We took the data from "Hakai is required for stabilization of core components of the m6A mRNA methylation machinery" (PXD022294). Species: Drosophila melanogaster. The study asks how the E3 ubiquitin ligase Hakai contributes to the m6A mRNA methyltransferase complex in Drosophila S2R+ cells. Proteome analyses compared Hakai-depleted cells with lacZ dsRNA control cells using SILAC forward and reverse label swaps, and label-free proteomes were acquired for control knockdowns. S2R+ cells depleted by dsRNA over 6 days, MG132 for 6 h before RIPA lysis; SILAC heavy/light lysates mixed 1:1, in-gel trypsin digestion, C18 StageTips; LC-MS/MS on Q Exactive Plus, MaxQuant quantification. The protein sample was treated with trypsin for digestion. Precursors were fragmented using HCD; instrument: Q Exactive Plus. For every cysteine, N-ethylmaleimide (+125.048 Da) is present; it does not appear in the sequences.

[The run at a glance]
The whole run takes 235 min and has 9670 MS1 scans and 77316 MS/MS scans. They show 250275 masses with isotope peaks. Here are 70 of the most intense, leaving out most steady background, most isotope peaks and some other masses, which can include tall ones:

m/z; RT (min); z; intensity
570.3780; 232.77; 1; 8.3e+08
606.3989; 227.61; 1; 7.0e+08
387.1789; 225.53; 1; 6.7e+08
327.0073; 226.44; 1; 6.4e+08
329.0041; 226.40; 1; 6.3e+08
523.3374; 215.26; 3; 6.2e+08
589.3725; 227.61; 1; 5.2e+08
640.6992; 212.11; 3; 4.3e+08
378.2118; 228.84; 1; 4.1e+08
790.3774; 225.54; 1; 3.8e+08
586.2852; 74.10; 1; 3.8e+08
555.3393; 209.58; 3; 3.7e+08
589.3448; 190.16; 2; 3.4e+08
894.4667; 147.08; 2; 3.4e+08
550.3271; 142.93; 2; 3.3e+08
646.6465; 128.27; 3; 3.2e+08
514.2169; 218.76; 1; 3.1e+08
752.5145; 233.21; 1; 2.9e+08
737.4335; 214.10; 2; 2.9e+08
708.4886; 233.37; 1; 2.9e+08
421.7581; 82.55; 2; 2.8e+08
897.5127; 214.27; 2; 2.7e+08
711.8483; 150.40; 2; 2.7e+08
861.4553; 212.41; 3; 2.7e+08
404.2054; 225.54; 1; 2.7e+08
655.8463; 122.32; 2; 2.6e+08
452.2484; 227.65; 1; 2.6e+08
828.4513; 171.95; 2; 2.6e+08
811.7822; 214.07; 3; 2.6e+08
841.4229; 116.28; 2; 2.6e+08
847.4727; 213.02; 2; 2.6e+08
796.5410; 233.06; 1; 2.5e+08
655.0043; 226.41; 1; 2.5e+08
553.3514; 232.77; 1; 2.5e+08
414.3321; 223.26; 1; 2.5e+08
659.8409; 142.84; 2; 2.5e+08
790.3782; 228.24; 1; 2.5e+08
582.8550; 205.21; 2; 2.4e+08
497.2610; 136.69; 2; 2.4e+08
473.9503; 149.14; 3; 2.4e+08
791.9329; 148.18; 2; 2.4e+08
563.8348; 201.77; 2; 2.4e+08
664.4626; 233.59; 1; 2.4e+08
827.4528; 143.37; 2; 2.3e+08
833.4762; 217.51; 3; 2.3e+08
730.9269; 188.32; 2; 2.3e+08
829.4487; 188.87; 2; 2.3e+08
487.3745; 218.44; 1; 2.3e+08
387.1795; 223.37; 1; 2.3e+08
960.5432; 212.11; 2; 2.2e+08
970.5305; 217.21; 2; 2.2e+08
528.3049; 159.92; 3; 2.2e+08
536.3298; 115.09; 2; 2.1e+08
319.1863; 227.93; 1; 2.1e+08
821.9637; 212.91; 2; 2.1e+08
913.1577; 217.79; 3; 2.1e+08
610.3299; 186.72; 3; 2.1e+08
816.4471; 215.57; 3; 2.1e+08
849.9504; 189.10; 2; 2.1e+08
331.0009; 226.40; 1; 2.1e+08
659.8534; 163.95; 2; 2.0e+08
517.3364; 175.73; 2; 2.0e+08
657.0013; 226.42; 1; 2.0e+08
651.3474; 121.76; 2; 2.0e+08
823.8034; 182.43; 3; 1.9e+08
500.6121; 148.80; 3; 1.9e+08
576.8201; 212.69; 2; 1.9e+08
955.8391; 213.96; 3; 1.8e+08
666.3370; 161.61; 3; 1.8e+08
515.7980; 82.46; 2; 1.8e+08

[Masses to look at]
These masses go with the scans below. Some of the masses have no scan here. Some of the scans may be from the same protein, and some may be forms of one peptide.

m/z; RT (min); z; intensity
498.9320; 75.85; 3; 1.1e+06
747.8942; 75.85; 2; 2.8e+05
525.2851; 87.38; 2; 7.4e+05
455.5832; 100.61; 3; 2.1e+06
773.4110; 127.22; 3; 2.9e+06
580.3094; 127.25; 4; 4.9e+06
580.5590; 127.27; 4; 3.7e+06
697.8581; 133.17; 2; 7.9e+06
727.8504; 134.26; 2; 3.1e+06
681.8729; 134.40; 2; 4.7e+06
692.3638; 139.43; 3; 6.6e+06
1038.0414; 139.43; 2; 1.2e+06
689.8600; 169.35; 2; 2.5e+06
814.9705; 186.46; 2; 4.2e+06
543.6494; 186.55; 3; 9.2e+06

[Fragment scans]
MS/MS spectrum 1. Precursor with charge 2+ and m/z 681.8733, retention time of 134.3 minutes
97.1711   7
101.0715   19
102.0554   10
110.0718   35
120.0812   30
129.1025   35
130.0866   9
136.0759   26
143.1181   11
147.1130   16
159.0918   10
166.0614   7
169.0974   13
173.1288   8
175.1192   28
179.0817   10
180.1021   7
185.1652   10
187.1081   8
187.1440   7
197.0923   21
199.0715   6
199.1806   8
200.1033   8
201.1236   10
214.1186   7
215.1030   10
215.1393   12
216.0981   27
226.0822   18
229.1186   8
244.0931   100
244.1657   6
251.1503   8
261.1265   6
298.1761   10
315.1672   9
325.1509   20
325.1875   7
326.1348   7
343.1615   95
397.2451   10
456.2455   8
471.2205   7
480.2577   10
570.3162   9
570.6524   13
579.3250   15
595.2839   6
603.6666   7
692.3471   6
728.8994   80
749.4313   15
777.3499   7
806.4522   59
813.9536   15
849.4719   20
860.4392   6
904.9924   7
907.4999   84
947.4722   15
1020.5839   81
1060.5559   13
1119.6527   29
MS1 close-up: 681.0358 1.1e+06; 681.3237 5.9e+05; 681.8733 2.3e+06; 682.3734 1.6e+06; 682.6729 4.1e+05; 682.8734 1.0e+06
Fragment assignments: 175.1192 y1 +R, 579.3250 y4 +YQL, 749.4313 y6 +GI, 806.4522 y7 +G, 907.4999 y8 +T, 1020.5839 y9 +L, 1119.6527 y10 +V, 244.0931 b2 +NE, 343.1615 b3 +V, 456.2455 b4 +L, 226.0822 b2-H2O, 325.1509 b3-H2O, 326.1348 b3-NH3, 216.0981 a2, 315.1672 a3, 187.1440 LT-CO internal, 201.1236 EV-CO internal, 215.1393 LT internal, 229.1186 EV internal, 101.0715 imm Q, 102.0554 imm E, 136.0759 imm Y
Peptide: NEVLTGGIYQLR
Estimated probability: 99%
From: Kinesin heavy chain 73, isoform E (Khc-73, A0A0B4KFR5)

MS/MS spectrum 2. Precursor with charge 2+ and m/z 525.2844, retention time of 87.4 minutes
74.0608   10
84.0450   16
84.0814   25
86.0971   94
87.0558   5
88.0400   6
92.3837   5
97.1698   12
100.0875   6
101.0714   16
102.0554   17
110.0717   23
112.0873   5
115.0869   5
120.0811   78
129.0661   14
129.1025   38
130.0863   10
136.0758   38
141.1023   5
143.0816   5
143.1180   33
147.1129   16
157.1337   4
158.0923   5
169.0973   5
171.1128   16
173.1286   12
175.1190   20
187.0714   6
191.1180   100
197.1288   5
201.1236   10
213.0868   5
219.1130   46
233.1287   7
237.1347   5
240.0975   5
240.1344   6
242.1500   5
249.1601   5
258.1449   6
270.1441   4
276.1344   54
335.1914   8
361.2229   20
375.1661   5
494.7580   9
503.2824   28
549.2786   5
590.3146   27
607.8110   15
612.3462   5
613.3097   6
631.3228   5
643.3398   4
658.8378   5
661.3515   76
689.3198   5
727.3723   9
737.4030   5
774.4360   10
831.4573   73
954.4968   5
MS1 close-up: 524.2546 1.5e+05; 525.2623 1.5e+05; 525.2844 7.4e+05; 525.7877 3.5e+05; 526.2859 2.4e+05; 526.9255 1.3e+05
Fragment assignments: 147.1129 y1 +K, 335.1914 y3 +TS, 503.2824 y5 +PA, 590.3146 y6 +S, 661.3515 y7 +A, 774.4360 y8 +I, 831.4573 y9 +G, 219.1130 b2 +AF, 276.1344 b3 +G, 129.1025 y1-H2O, 130.0863 y1-NH3, 643.3398 y7-H2O, 191.1180 a2, 141.1023 PA-CO internal, 143.1180 GI-CO internal, 169.0973 PA internal, 171.1128 GI internal, 242.1500 GIA internal, 270.1441 PAT internal, 74.0608 imm T, 84.0814 imm K-NH3, 86.0971 imm L/I, 120.0811 imm F
Peptide: AFGIASPATSK
Estimated probability: 99%
From: Kinesin heavy chain 73, isoform E (Khc-73, A0A0B4KFR5)

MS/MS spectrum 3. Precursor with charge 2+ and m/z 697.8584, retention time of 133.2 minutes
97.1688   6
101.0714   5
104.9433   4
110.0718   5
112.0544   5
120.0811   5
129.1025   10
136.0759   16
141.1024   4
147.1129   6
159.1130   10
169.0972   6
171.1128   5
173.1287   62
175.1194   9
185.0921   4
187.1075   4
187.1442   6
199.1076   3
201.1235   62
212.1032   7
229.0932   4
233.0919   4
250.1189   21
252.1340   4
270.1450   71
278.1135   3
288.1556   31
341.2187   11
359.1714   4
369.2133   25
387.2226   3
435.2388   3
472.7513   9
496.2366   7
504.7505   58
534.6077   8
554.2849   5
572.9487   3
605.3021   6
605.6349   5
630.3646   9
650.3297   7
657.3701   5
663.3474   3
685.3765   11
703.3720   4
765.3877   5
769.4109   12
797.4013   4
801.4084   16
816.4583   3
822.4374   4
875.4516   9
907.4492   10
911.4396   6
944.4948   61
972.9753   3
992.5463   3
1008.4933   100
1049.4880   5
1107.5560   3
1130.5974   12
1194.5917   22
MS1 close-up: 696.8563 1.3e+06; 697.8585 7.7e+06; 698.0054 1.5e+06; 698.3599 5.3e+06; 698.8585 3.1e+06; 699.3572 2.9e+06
Fragment assignments: 175.1194 y1 +R, 435.2388 y3 +IM[+15.9949], 650.3297 y5 +SQ, 797.4013 y6 +F, 911.4396 y7 +N, 1008.4933 y8 +P, 504.7505 y8²⁺, 1107.5560 y9 +V, 554.2849 y9²⁺, 1194.5917 y10 +S, 201.1235 b2 +TV, 288.1556 b3 +S, 387.2226 b4 +V, 944.4948 y8-CH4SO, 472.7513 y8-CH4SO²⁺, 496.2366 y8-NH3²⁺, 1130.5974 y10-CH4SO, 270.1450 b3-H2O, 369.2133 b4-H2O, 173.1287 a2, 159.1130 VS-CO internal, 169.0972 VS-H2O internal, 187.1075 VS internal, 212.1032 PN internal, 359.1714 PNF internal, 101.0714 imm Q, 120.0811 imm F
Peptide: TVSVPNFSQIM[+15.9949]R
Estimated probability: 99%
From: Kinesin heavy chain 73, isoform E (Khc-73, A0A0B4KFR5)

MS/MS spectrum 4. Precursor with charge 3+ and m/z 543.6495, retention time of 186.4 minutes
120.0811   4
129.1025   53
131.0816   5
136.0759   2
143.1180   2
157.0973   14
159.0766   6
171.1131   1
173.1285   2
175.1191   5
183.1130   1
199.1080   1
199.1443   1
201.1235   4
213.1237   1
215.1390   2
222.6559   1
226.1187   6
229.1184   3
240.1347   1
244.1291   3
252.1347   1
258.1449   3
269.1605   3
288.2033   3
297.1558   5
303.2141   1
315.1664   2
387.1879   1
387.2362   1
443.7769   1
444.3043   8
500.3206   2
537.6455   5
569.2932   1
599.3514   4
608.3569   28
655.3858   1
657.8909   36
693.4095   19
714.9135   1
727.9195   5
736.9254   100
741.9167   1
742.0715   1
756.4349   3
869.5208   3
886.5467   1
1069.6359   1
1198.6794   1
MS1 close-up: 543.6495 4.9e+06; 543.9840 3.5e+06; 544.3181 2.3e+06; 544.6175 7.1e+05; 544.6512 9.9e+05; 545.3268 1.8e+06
Fragment assignments: 175.1191 y1 +R, 288.2033 y2 +L, 444.3043 y3 +R, 222.6559 y3²⁺, 387.2362 y6²⁺ +TLD, 886.5467 y7 +L, 443.7769 y7²⁺, 500.3206 y8²⁺ +I, 608.3569 y10²⁺ +ES, 657.8909 y11²⁺ +V, 693.4095 y12²⁺ +A, 736.9254 y13²⁺ +S, 157.0973 b2 +GV, 244.1291 b3 +S, 315.1664 b4 +A, 727.9195 b14²⁺, 655.3858 y5-NH3, 756.4349 y6-NH3, 869.5208 y7-NH3, 1069.6359 y9-NH3, 1198.6794 y10-NH3, 599.3514 y10-H2O²⁺, 226.1187 b3-H2O, 297.1558 b4-H2O, 129.1025 a2, 537.6455 parent-H2O³⁺, 131.0816 SA-CO internal, 143.1180 AV-CO internal, 159.0766 SA internal, 171.1131 AV internal, 173.1285 SI-CO internal, 183.1130 SI-H2O internal, 201.1235 SI internal, 215.1390 LT internal, 229.1184 VE internal, 240.1347 VSA-H2O internal, 258.1449 VSA internal, 387.1879 SAVE internal
Peptide: GVSAVESILTLDRLR
Estimated probability: 99%
From: Kinesin heavy chain 73, isoform E (Khc-73, A0A0B4KFR5)

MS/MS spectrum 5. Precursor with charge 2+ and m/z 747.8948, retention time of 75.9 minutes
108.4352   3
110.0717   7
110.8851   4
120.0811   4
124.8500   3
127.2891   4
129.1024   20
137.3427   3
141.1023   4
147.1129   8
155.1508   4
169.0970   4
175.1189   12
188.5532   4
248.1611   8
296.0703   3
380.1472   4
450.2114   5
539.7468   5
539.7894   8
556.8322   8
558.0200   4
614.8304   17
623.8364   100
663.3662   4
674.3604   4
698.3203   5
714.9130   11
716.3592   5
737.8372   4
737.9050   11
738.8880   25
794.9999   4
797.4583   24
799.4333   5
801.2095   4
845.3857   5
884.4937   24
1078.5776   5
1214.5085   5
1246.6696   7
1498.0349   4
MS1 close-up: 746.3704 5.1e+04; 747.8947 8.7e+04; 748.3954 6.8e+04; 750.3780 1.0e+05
Fragment assignments: 175.1189 y1 +R, 797.4583 y9, 884.4937 y10 +S, 1078.5776 y12 +GH, 539.7894 y12²⁺, 1246.6696 y14 +PA, 623.8364 y14²⁺, 674.3604 y15²⁺ +T, 698.3203 b7, 614.8304 y14-H2O²⁺, 738.8880 parent-H2O²⁺, 141.1023 PA-CO internal, 169.0970 PA internal, 450.2114 PAGHS internal, 110.0717 imm H, 120.0811 imm F
Peptide: FTPAGHSPAGAGGVIR
Estimated probability: 90%
From: Kinesin heavy chain 73, isoform E (Khc-73, A0A0B4KFR5)

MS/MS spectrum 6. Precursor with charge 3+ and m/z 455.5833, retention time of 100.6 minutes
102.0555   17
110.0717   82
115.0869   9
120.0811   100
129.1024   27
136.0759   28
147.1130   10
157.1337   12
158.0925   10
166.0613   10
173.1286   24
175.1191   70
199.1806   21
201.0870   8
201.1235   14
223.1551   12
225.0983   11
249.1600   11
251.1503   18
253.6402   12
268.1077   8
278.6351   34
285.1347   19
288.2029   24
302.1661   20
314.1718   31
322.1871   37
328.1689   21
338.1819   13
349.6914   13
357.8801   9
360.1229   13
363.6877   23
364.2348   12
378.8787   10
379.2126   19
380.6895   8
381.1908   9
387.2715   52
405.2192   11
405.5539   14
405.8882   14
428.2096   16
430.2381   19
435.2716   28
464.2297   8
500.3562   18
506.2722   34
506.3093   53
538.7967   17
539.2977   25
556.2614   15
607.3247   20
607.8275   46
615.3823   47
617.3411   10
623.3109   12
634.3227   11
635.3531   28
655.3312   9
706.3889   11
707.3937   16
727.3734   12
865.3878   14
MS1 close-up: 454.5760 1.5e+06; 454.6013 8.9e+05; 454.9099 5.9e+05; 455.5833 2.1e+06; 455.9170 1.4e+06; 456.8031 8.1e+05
Fragment assignments: 175.1191 y1 +R, 288.2029 y2 +L, 387.2715 y3 +V, 500.3562 y4 +L, 615.3823 y5 +D, 430.2381 y7²⁺ +PM[+15.9949], 201.1235 b2 +LS, 338.1819 b3 +H, 506.2722 b5 +PA, 253.6402 b5²⁺, 302.1661 b6²⁺ +P, 865.3878 b8 +M[+15.9949]D, 158.0925 y1-NH3, 173.1286 a2, 360.1229 PM[+15.9949]D internal, 110.0717 imm H
Peptide: LSHPAPM[+15.9949]DLVLR
Estimated probability: 99%
From: Kinesin heavy chain 73, isoform E (Khc-73, A0A0B4KFR5)
Likely interfering peptide: FHRDVAEALFR, charge 3, m/z 454.24; its peaks: 285.1347 b2, 322.1871 y2, 435.2716 y3, 506.3093 y4, 556.2614 b4, 635.3531 y5, 655.3312 b5, 706.3889 y6

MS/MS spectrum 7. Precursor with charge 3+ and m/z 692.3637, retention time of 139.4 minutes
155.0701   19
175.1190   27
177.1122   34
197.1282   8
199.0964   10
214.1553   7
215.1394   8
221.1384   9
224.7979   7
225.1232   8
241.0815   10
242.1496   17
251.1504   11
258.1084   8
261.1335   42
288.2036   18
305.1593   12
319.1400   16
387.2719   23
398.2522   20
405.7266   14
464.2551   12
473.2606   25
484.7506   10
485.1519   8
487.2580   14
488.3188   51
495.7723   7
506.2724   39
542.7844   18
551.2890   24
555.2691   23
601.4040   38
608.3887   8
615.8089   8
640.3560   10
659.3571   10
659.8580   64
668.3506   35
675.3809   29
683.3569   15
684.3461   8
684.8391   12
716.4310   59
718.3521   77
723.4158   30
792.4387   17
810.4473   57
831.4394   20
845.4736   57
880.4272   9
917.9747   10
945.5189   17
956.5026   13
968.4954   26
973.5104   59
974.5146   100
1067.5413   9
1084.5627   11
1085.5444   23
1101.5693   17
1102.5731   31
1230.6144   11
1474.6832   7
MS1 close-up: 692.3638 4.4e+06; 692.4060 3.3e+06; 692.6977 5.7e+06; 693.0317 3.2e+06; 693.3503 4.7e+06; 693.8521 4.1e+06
Fragment assignments: 175.1190 y1 +R, 288.2036 y2 +L, 387.2719 y3 +V, 488.3188 y4 +T, 601.4040 y5 +L, 716.4310 y6 +D, 845.4736 y7 +E, 974.5146 y8 +E, 1102.5731 y9 +Q, 242.1496 b2 +LQ, 398.2522 b3 +R, 608.3887 b5 +PL, 723.4158 b6 +D, 810.4473 b7 +S, 405.7266 b7²⁺, 973.5104 b8 +Y, 487.2580 b8²⁺, 1101.5693 b9 +Q, 551.2890 b9²⁺, 1230.6144 b10 +E, 615.8089 b10²⁺, 1474.6832 b12 +ED, 1085.5444 y9-NH3, 225.1232 b2-NH3, 792.4387 b7-H2O, 214.1553 a2, 945.5189 a8, 197.1282 LT-H2O internal, 215.1394 LT internal, 258.1084 QE internal
Peptide: LQRPLDSYQEEDLTVLR
Estimated probability: 99%
From: Kinesin heavy chain 73, isoform E (Khc-73, A0A0B4KFR5)
Likely interfering peptide: FNGVHIPDSPFR, charge 2, m/z 693.35; its peaks: 319.1400 b3, 506.2724 y4, 555.2691 b5, 668.3506 b6, 718.3521 y6, 831.4394 y7, 880.4272 b8, 968.4954 y8

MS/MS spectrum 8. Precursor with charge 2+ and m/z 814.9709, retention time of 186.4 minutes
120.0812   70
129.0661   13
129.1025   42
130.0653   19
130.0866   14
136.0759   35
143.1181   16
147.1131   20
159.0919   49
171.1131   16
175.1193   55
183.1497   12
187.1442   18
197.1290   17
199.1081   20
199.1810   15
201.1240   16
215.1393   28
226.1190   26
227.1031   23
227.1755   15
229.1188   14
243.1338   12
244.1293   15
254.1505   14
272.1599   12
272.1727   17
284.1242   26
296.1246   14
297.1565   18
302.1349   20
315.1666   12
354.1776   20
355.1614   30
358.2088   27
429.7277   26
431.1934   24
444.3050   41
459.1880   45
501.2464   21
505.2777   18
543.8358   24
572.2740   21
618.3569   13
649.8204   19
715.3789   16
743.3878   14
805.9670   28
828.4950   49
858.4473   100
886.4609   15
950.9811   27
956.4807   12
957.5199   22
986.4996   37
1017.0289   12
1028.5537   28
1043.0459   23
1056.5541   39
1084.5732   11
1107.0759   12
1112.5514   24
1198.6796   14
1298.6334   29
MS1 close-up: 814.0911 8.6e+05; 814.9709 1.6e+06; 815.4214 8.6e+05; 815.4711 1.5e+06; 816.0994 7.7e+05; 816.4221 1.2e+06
The same neutral mass as scan 4, in a different charge state and at about the same time. Recurring here: that scan's b3, b4, y1 and y3.
Fragment assignments: 175.1193 y1 +R, 444.3050 y3 +RL, 543.8358 y9²⁺, 244.1293 b3 +GVS, 315.1666 b4 +A, 743.3878 b8, 957.5199 b10 +LT, 1198.6796 y10-NH3, 226.1190 b3-H2O, 297.1565 b4-H2O, 129.1025 a2, 805.9670 parent-H2O²⁺
Peptide: GVSAVESILTLDRLR
Estimated probability: 99%
From: Kinesin heavy chain 73, isoform E (Khc-73, A0A0B4KFR5)

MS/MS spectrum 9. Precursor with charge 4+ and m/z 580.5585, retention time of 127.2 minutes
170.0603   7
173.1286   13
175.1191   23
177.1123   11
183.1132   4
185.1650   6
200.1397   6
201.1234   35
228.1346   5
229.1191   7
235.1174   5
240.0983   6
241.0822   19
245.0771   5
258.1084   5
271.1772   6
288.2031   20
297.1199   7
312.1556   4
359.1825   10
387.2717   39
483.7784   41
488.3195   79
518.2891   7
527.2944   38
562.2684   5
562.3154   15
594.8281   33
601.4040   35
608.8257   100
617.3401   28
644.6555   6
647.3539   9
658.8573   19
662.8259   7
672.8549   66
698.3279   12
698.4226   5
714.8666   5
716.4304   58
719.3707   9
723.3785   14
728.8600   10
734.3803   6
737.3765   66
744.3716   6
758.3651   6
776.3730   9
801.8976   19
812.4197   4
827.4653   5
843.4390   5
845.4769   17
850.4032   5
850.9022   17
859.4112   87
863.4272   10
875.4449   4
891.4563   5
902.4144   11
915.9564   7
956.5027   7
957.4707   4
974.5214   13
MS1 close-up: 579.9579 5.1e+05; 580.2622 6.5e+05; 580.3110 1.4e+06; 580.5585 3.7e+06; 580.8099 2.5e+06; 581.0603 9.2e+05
Fragment assignments: 175.1191 y1 +R, 288.2031 y2 +L, 387.2717 y3 +V, 488.3195 y4 +T, 601.4040 y5 +L, 716.4304 y6 +D, 845.4769 y7 +E, 974.5214 y8 +E, 483.7784 b8²⁺, 527.2944 b9²⁺ +S, 608.8257 b10²⁺ +Y, 672.8549 b11²⁺ +Q, 737.3765 b12²⁺ +E, 801.8976 b13²⁺ +E, 859.4112 b14²⁺ +D, 915.9564 b15²⁺ +L, 644.6555 b16³⁺ +T, 271.1772 y2-NH3, 698.4226 y6-H2O, 827.4653 y7-H2O, 956.5027 y8-H2O, 518.2891 b9-H2O²⁺, 728.8600 b12-NH3²⁺, 850.4032 b14-H2O²⁺, 850.9022 b14-NH3²⁺, 173.1286 TV-CO internal, 183.1132 TV-H2O internal, 201.1234 TV internal, 229.1191 LD internal, 240.0983 QE-H2O internal, 245.0771 ED internal, 258.1084 QE internal
Peptide: SRLQRPLDSYQEEDLTVLR with an M+1 precursor
Estimated probability: 99%
From: Kinesin heavy chain 73, isoform E (Khc-73, A0A0B4KFR5)

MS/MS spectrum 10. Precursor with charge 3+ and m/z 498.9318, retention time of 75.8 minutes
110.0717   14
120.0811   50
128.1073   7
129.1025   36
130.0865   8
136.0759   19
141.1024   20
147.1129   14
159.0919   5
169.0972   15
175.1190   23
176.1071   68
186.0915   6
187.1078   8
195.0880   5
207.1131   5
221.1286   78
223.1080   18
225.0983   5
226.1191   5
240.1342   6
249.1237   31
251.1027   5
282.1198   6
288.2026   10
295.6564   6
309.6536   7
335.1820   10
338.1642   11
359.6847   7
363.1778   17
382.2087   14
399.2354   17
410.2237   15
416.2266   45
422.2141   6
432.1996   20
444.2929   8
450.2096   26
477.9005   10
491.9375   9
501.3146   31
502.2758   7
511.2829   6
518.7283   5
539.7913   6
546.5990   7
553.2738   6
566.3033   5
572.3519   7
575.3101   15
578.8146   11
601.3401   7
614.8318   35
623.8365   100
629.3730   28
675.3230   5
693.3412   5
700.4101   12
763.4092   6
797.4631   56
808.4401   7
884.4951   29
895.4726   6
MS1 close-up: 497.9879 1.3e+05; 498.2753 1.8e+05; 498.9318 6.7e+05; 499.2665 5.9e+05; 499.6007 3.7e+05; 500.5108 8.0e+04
Same neutral mass as scan 5, in a different charge state and at about the same time. Recurring here: scan 5's y1, y9, y10, y12²⁺ and y14²⁺.
Fragment assignments: 175.1190 y1 +R, 288.2026 y2 +I, 444.2929 y4 +GV, 501.3146 y5 +G, 572.3519 y6 +A, 629.3730 y7 +G, 700.4101 y8 +A, 797.4631 y9 +P, 399.2354 y9²⁺, 884.4951 y10 +S, 511.2829 y11²⁺ +H, 539.7913 y12²⁺ +G, 575.3101 y13²⁺ +A, 623.8365 y14²⁺ +P, 416.2266 y14³⁺, 249.1237 b2 +FT, 502.2758 y11-H2O²⁺, 566.3033 y13-H2O²⁺, 614.8318 y14-H2O²⁺, 221.1286 a2, 141.1024 PA-CO internal, 169.0972 PA internal, 195.0880 GH internal, 225.0983 HS internal, 226.1191 PAG internal, 282.1198 GHS internal, 363.1778 PAGH internal, 450.2096 PAGHS internal, 110.0717 imm H, 120.0811 imm F
Peptide: FTPAGHSPAGAGGVIR
Estimated probability: 99%
From: Kinesin heavy chain 73, isoform E (Khc-73, A0A0B4KFR5)

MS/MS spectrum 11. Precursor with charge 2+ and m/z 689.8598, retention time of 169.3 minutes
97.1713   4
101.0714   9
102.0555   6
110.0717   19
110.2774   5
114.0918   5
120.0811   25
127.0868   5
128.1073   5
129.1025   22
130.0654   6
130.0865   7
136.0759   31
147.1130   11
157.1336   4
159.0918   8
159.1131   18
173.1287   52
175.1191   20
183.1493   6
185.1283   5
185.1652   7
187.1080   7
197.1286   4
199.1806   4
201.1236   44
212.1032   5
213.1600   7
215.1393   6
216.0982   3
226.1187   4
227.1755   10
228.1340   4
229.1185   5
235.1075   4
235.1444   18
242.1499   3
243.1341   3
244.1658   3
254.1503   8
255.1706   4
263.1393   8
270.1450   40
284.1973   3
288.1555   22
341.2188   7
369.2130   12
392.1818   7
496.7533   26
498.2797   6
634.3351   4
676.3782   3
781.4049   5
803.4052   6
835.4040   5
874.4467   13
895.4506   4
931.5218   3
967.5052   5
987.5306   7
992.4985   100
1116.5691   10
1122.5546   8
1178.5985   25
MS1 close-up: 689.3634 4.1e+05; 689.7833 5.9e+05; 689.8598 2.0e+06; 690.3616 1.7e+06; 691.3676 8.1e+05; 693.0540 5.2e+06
Compared with scan 3, the neutral mass is about 16.00 Da lighter. The peaks in common include scan 3's b2, b3 and y1. Moved by the same mass, divided by the ion's charge: that scan's y5 to 634.3351, y6 to 781.4049, y7 to 895.4506, y8 to 992.4985, y8²⁺ to 496.7533.
Fragment assignments: 175.1191 y1 +R, 634.3351 y5, 781.4049 y6 +F, 895.4506 y7 +N, 992.4985 y8 +P, 496.7533 y8²⁺, 1178.5985 y10 +SV, 201.1236 b2 +TV, 288.1555 b3 +S, 270.1450 b3-H2O, 369.2130 b4-H2O, 173.1287 a2, 159.1131 VS-CO internal, 187.1080 VS internal, 197.1286 VP internal, 212.1032 PN internal, 216.0982 SQ internal, 235.1075 FS internal, 242.1499 QI internal, 101.0714 imm Q, 120.0811 imm F
Peptide: TVSVPNFSQIMR
Estimated probability: 99%
From: Kinesin heavy chain 73, isoform E (Khc-73, A0A0B4KFR5)

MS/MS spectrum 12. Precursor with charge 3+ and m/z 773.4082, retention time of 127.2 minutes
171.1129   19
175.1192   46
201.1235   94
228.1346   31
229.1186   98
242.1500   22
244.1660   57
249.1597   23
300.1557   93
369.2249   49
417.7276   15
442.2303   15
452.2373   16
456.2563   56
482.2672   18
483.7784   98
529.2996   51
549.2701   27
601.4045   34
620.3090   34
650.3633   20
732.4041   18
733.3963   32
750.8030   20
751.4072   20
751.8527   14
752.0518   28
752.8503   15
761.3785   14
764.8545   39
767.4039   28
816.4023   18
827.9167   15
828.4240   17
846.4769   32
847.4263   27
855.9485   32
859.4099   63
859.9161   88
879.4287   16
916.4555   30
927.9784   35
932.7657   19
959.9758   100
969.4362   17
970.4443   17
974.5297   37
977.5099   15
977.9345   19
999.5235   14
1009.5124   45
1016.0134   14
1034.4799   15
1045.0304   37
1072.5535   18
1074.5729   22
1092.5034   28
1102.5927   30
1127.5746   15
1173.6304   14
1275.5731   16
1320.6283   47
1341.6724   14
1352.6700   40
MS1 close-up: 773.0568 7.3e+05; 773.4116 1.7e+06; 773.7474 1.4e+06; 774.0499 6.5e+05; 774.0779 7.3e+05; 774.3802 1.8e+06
Fragment assignments: 175.1192 y1 +R, 601.4045 y5, 1352.6700 y11, 483.7784 b8²⁺, 859.4099 b14²⁺, 1016.0134 b17²⁺ +LTV, 1072.5535 b18²⁺ +L, 767.4039 parent-H2O³⁺, 859.9161 b14²⁺ iso1
Peptide: SRLQRPLDSYQEEDLTVLR
Estimated probability: 90%
From: Kinesin heavy chain 73, isoform E (Khc-73, A0A0B4KFR5)

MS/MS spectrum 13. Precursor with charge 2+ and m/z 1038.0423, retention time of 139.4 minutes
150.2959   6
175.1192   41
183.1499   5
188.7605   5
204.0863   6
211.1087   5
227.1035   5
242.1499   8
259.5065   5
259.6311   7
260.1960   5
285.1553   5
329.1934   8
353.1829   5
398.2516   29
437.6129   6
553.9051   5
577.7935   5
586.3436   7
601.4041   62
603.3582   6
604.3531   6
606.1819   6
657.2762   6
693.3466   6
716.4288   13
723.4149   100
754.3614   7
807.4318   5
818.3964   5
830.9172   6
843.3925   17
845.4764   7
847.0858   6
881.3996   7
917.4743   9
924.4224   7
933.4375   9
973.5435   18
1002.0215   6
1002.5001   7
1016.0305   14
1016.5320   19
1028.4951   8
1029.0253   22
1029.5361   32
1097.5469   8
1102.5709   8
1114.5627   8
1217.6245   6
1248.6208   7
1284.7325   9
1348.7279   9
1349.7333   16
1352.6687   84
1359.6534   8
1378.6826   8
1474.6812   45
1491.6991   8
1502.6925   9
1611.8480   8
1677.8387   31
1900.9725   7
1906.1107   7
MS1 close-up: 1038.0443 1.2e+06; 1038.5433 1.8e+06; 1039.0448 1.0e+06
The same neutral mass as scan 7, in a different charge state and at about the same time. Recurring here: scan 7's b3, b6, b12, y1, y5, y6, y7 and y9.
Fragment assignments: 175.1192 y1 +R, 601.4041 y5, 716.4288 y6 +D, 845.4764 y7 +E, 1102.5709 y9 +QE, 1352.6687 y11 +SY, 1677.8387 y14 +PLD, 917.4743 y15²⁺ +R, 242.1499 b2 +LQ, 398.2516 b3 +R, 723.4149 b6 +PLD, 1359.6534 b11, 1474.6812 b12 +D, 1900.9725 b16, 1248.6208 y10-NH3, 1029.5361 parent-NH3²⁺
Peptide: LQRPLDSYQEEDLTVLR
Estimated probability: 99%
From: Kinesin heavy chain 73, isoform E (Khc-73, A0A0B4KFR5)

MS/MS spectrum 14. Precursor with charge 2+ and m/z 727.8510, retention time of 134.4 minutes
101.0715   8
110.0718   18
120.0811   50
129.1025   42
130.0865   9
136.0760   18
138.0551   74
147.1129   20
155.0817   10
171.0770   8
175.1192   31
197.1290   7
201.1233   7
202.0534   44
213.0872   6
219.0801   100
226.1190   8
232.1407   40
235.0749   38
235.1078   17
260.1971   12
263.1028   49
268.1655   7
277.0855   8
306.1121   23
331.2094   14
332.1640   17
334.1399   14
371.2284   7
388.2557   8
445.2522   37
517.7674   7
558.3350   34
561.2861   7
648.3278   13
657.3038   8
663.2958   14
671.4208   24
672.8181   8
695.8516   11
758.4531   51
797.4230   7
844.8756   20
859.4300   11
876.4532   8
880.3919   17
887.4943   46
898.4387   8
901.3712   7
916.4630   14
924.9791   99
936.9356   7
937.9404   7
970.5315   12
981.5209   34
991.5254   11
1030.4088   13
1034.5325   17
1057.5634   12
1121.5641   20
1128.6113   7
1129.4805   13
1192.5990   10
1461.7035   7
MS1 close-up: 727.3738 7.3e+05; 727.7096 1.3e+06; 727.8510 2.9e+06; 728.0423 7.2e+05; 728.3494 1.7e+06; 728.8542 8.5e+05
Fragment assignments: 175.1192 y1 +R, 232.1407 y2 +G, 331.2094 y3 +V, 445.2522 y4 +N, 558.3350 y5 +L, 671.4208 y6 +L, 758.4531 y7 +S, 887.4943 y8 +E, 1034.5325 y9 +M[+15.9949], 517.7674 y9²⁺, 1121.5641 y10 +S, 561.2861 y10²⁺, 1192.5990 y11 +A, 263.1028 b2 +FD, 334.1399 b3 +A, 970.5315 y9-CH4SO, 1057.5634 y10-CH4SO, 235.1078 a2, 695.8516 parent-CH4SO²⁺, 306.1121 ASM[+15.9949] internal, 120.0811 imm F
Peptide: FDASM[+15.9949]ESLLNVGR
Estimated probability: 99%
From: Kinesin heavy chain 73, isoform E (Khc-73, A0A0B4KFR5)

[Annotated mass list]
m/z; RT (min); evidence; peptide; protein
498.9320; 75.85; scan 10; FTPAGHSPAGAGGVIR; Khc-73
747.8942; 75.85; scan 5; FTPAGHSPAGAGGVIR; Khc-73
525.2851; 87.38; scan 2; AFGIASPATSK; Khc-73
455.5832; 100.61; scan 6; LSHPAPM[+15.9949]DLVLR; Khc-73
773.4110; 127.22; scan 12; SRLQRPLDSYQEEDLTVLR; Khc-73
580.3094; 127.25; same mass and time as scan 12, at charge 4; SRLQRPLDSYQEEDLTVLR; Khc-73
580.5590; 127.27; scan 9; SRLQRPLDSYQEEDLTVLR with an M+1 precursor; Khc-73
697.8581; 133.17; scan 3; TVSVPNFSQIM[+15.9949]R; Khc-73
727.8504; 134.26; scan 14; FDASM[+15.9949]ESLLNVGR; Khc-73
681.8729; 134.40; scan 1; NEVLTGGIYQLR; Khc-73
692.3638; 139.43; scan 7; LQRPLDSYQEEDLTVLR; Khc-73
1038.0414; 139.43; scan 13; LQRPLDSYQEEDLTVLR; Khc-73
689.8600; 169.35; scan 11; TVSVPNFSQIMR; Khc-73
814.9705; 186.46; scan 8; GVSAVESILTLDRLR; Khc-73
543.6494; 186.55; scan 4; GVSAVESILTLDRLR; Khc-73

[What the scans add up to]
- Scans 1, 2, 3, 4, 5, 6, 7, 8, 9, 10, 11, 12, 13 and 14: 9 peptides of Kinesin heavy chain 73, isoform E (Khc-73, A0A0B4KFR5). These scans cover residues 999-1010, 1049-1067, 1232-1243, 1323-1337, 1358-1382, 1398-1413 and 1431-1441 of its 1957 residues.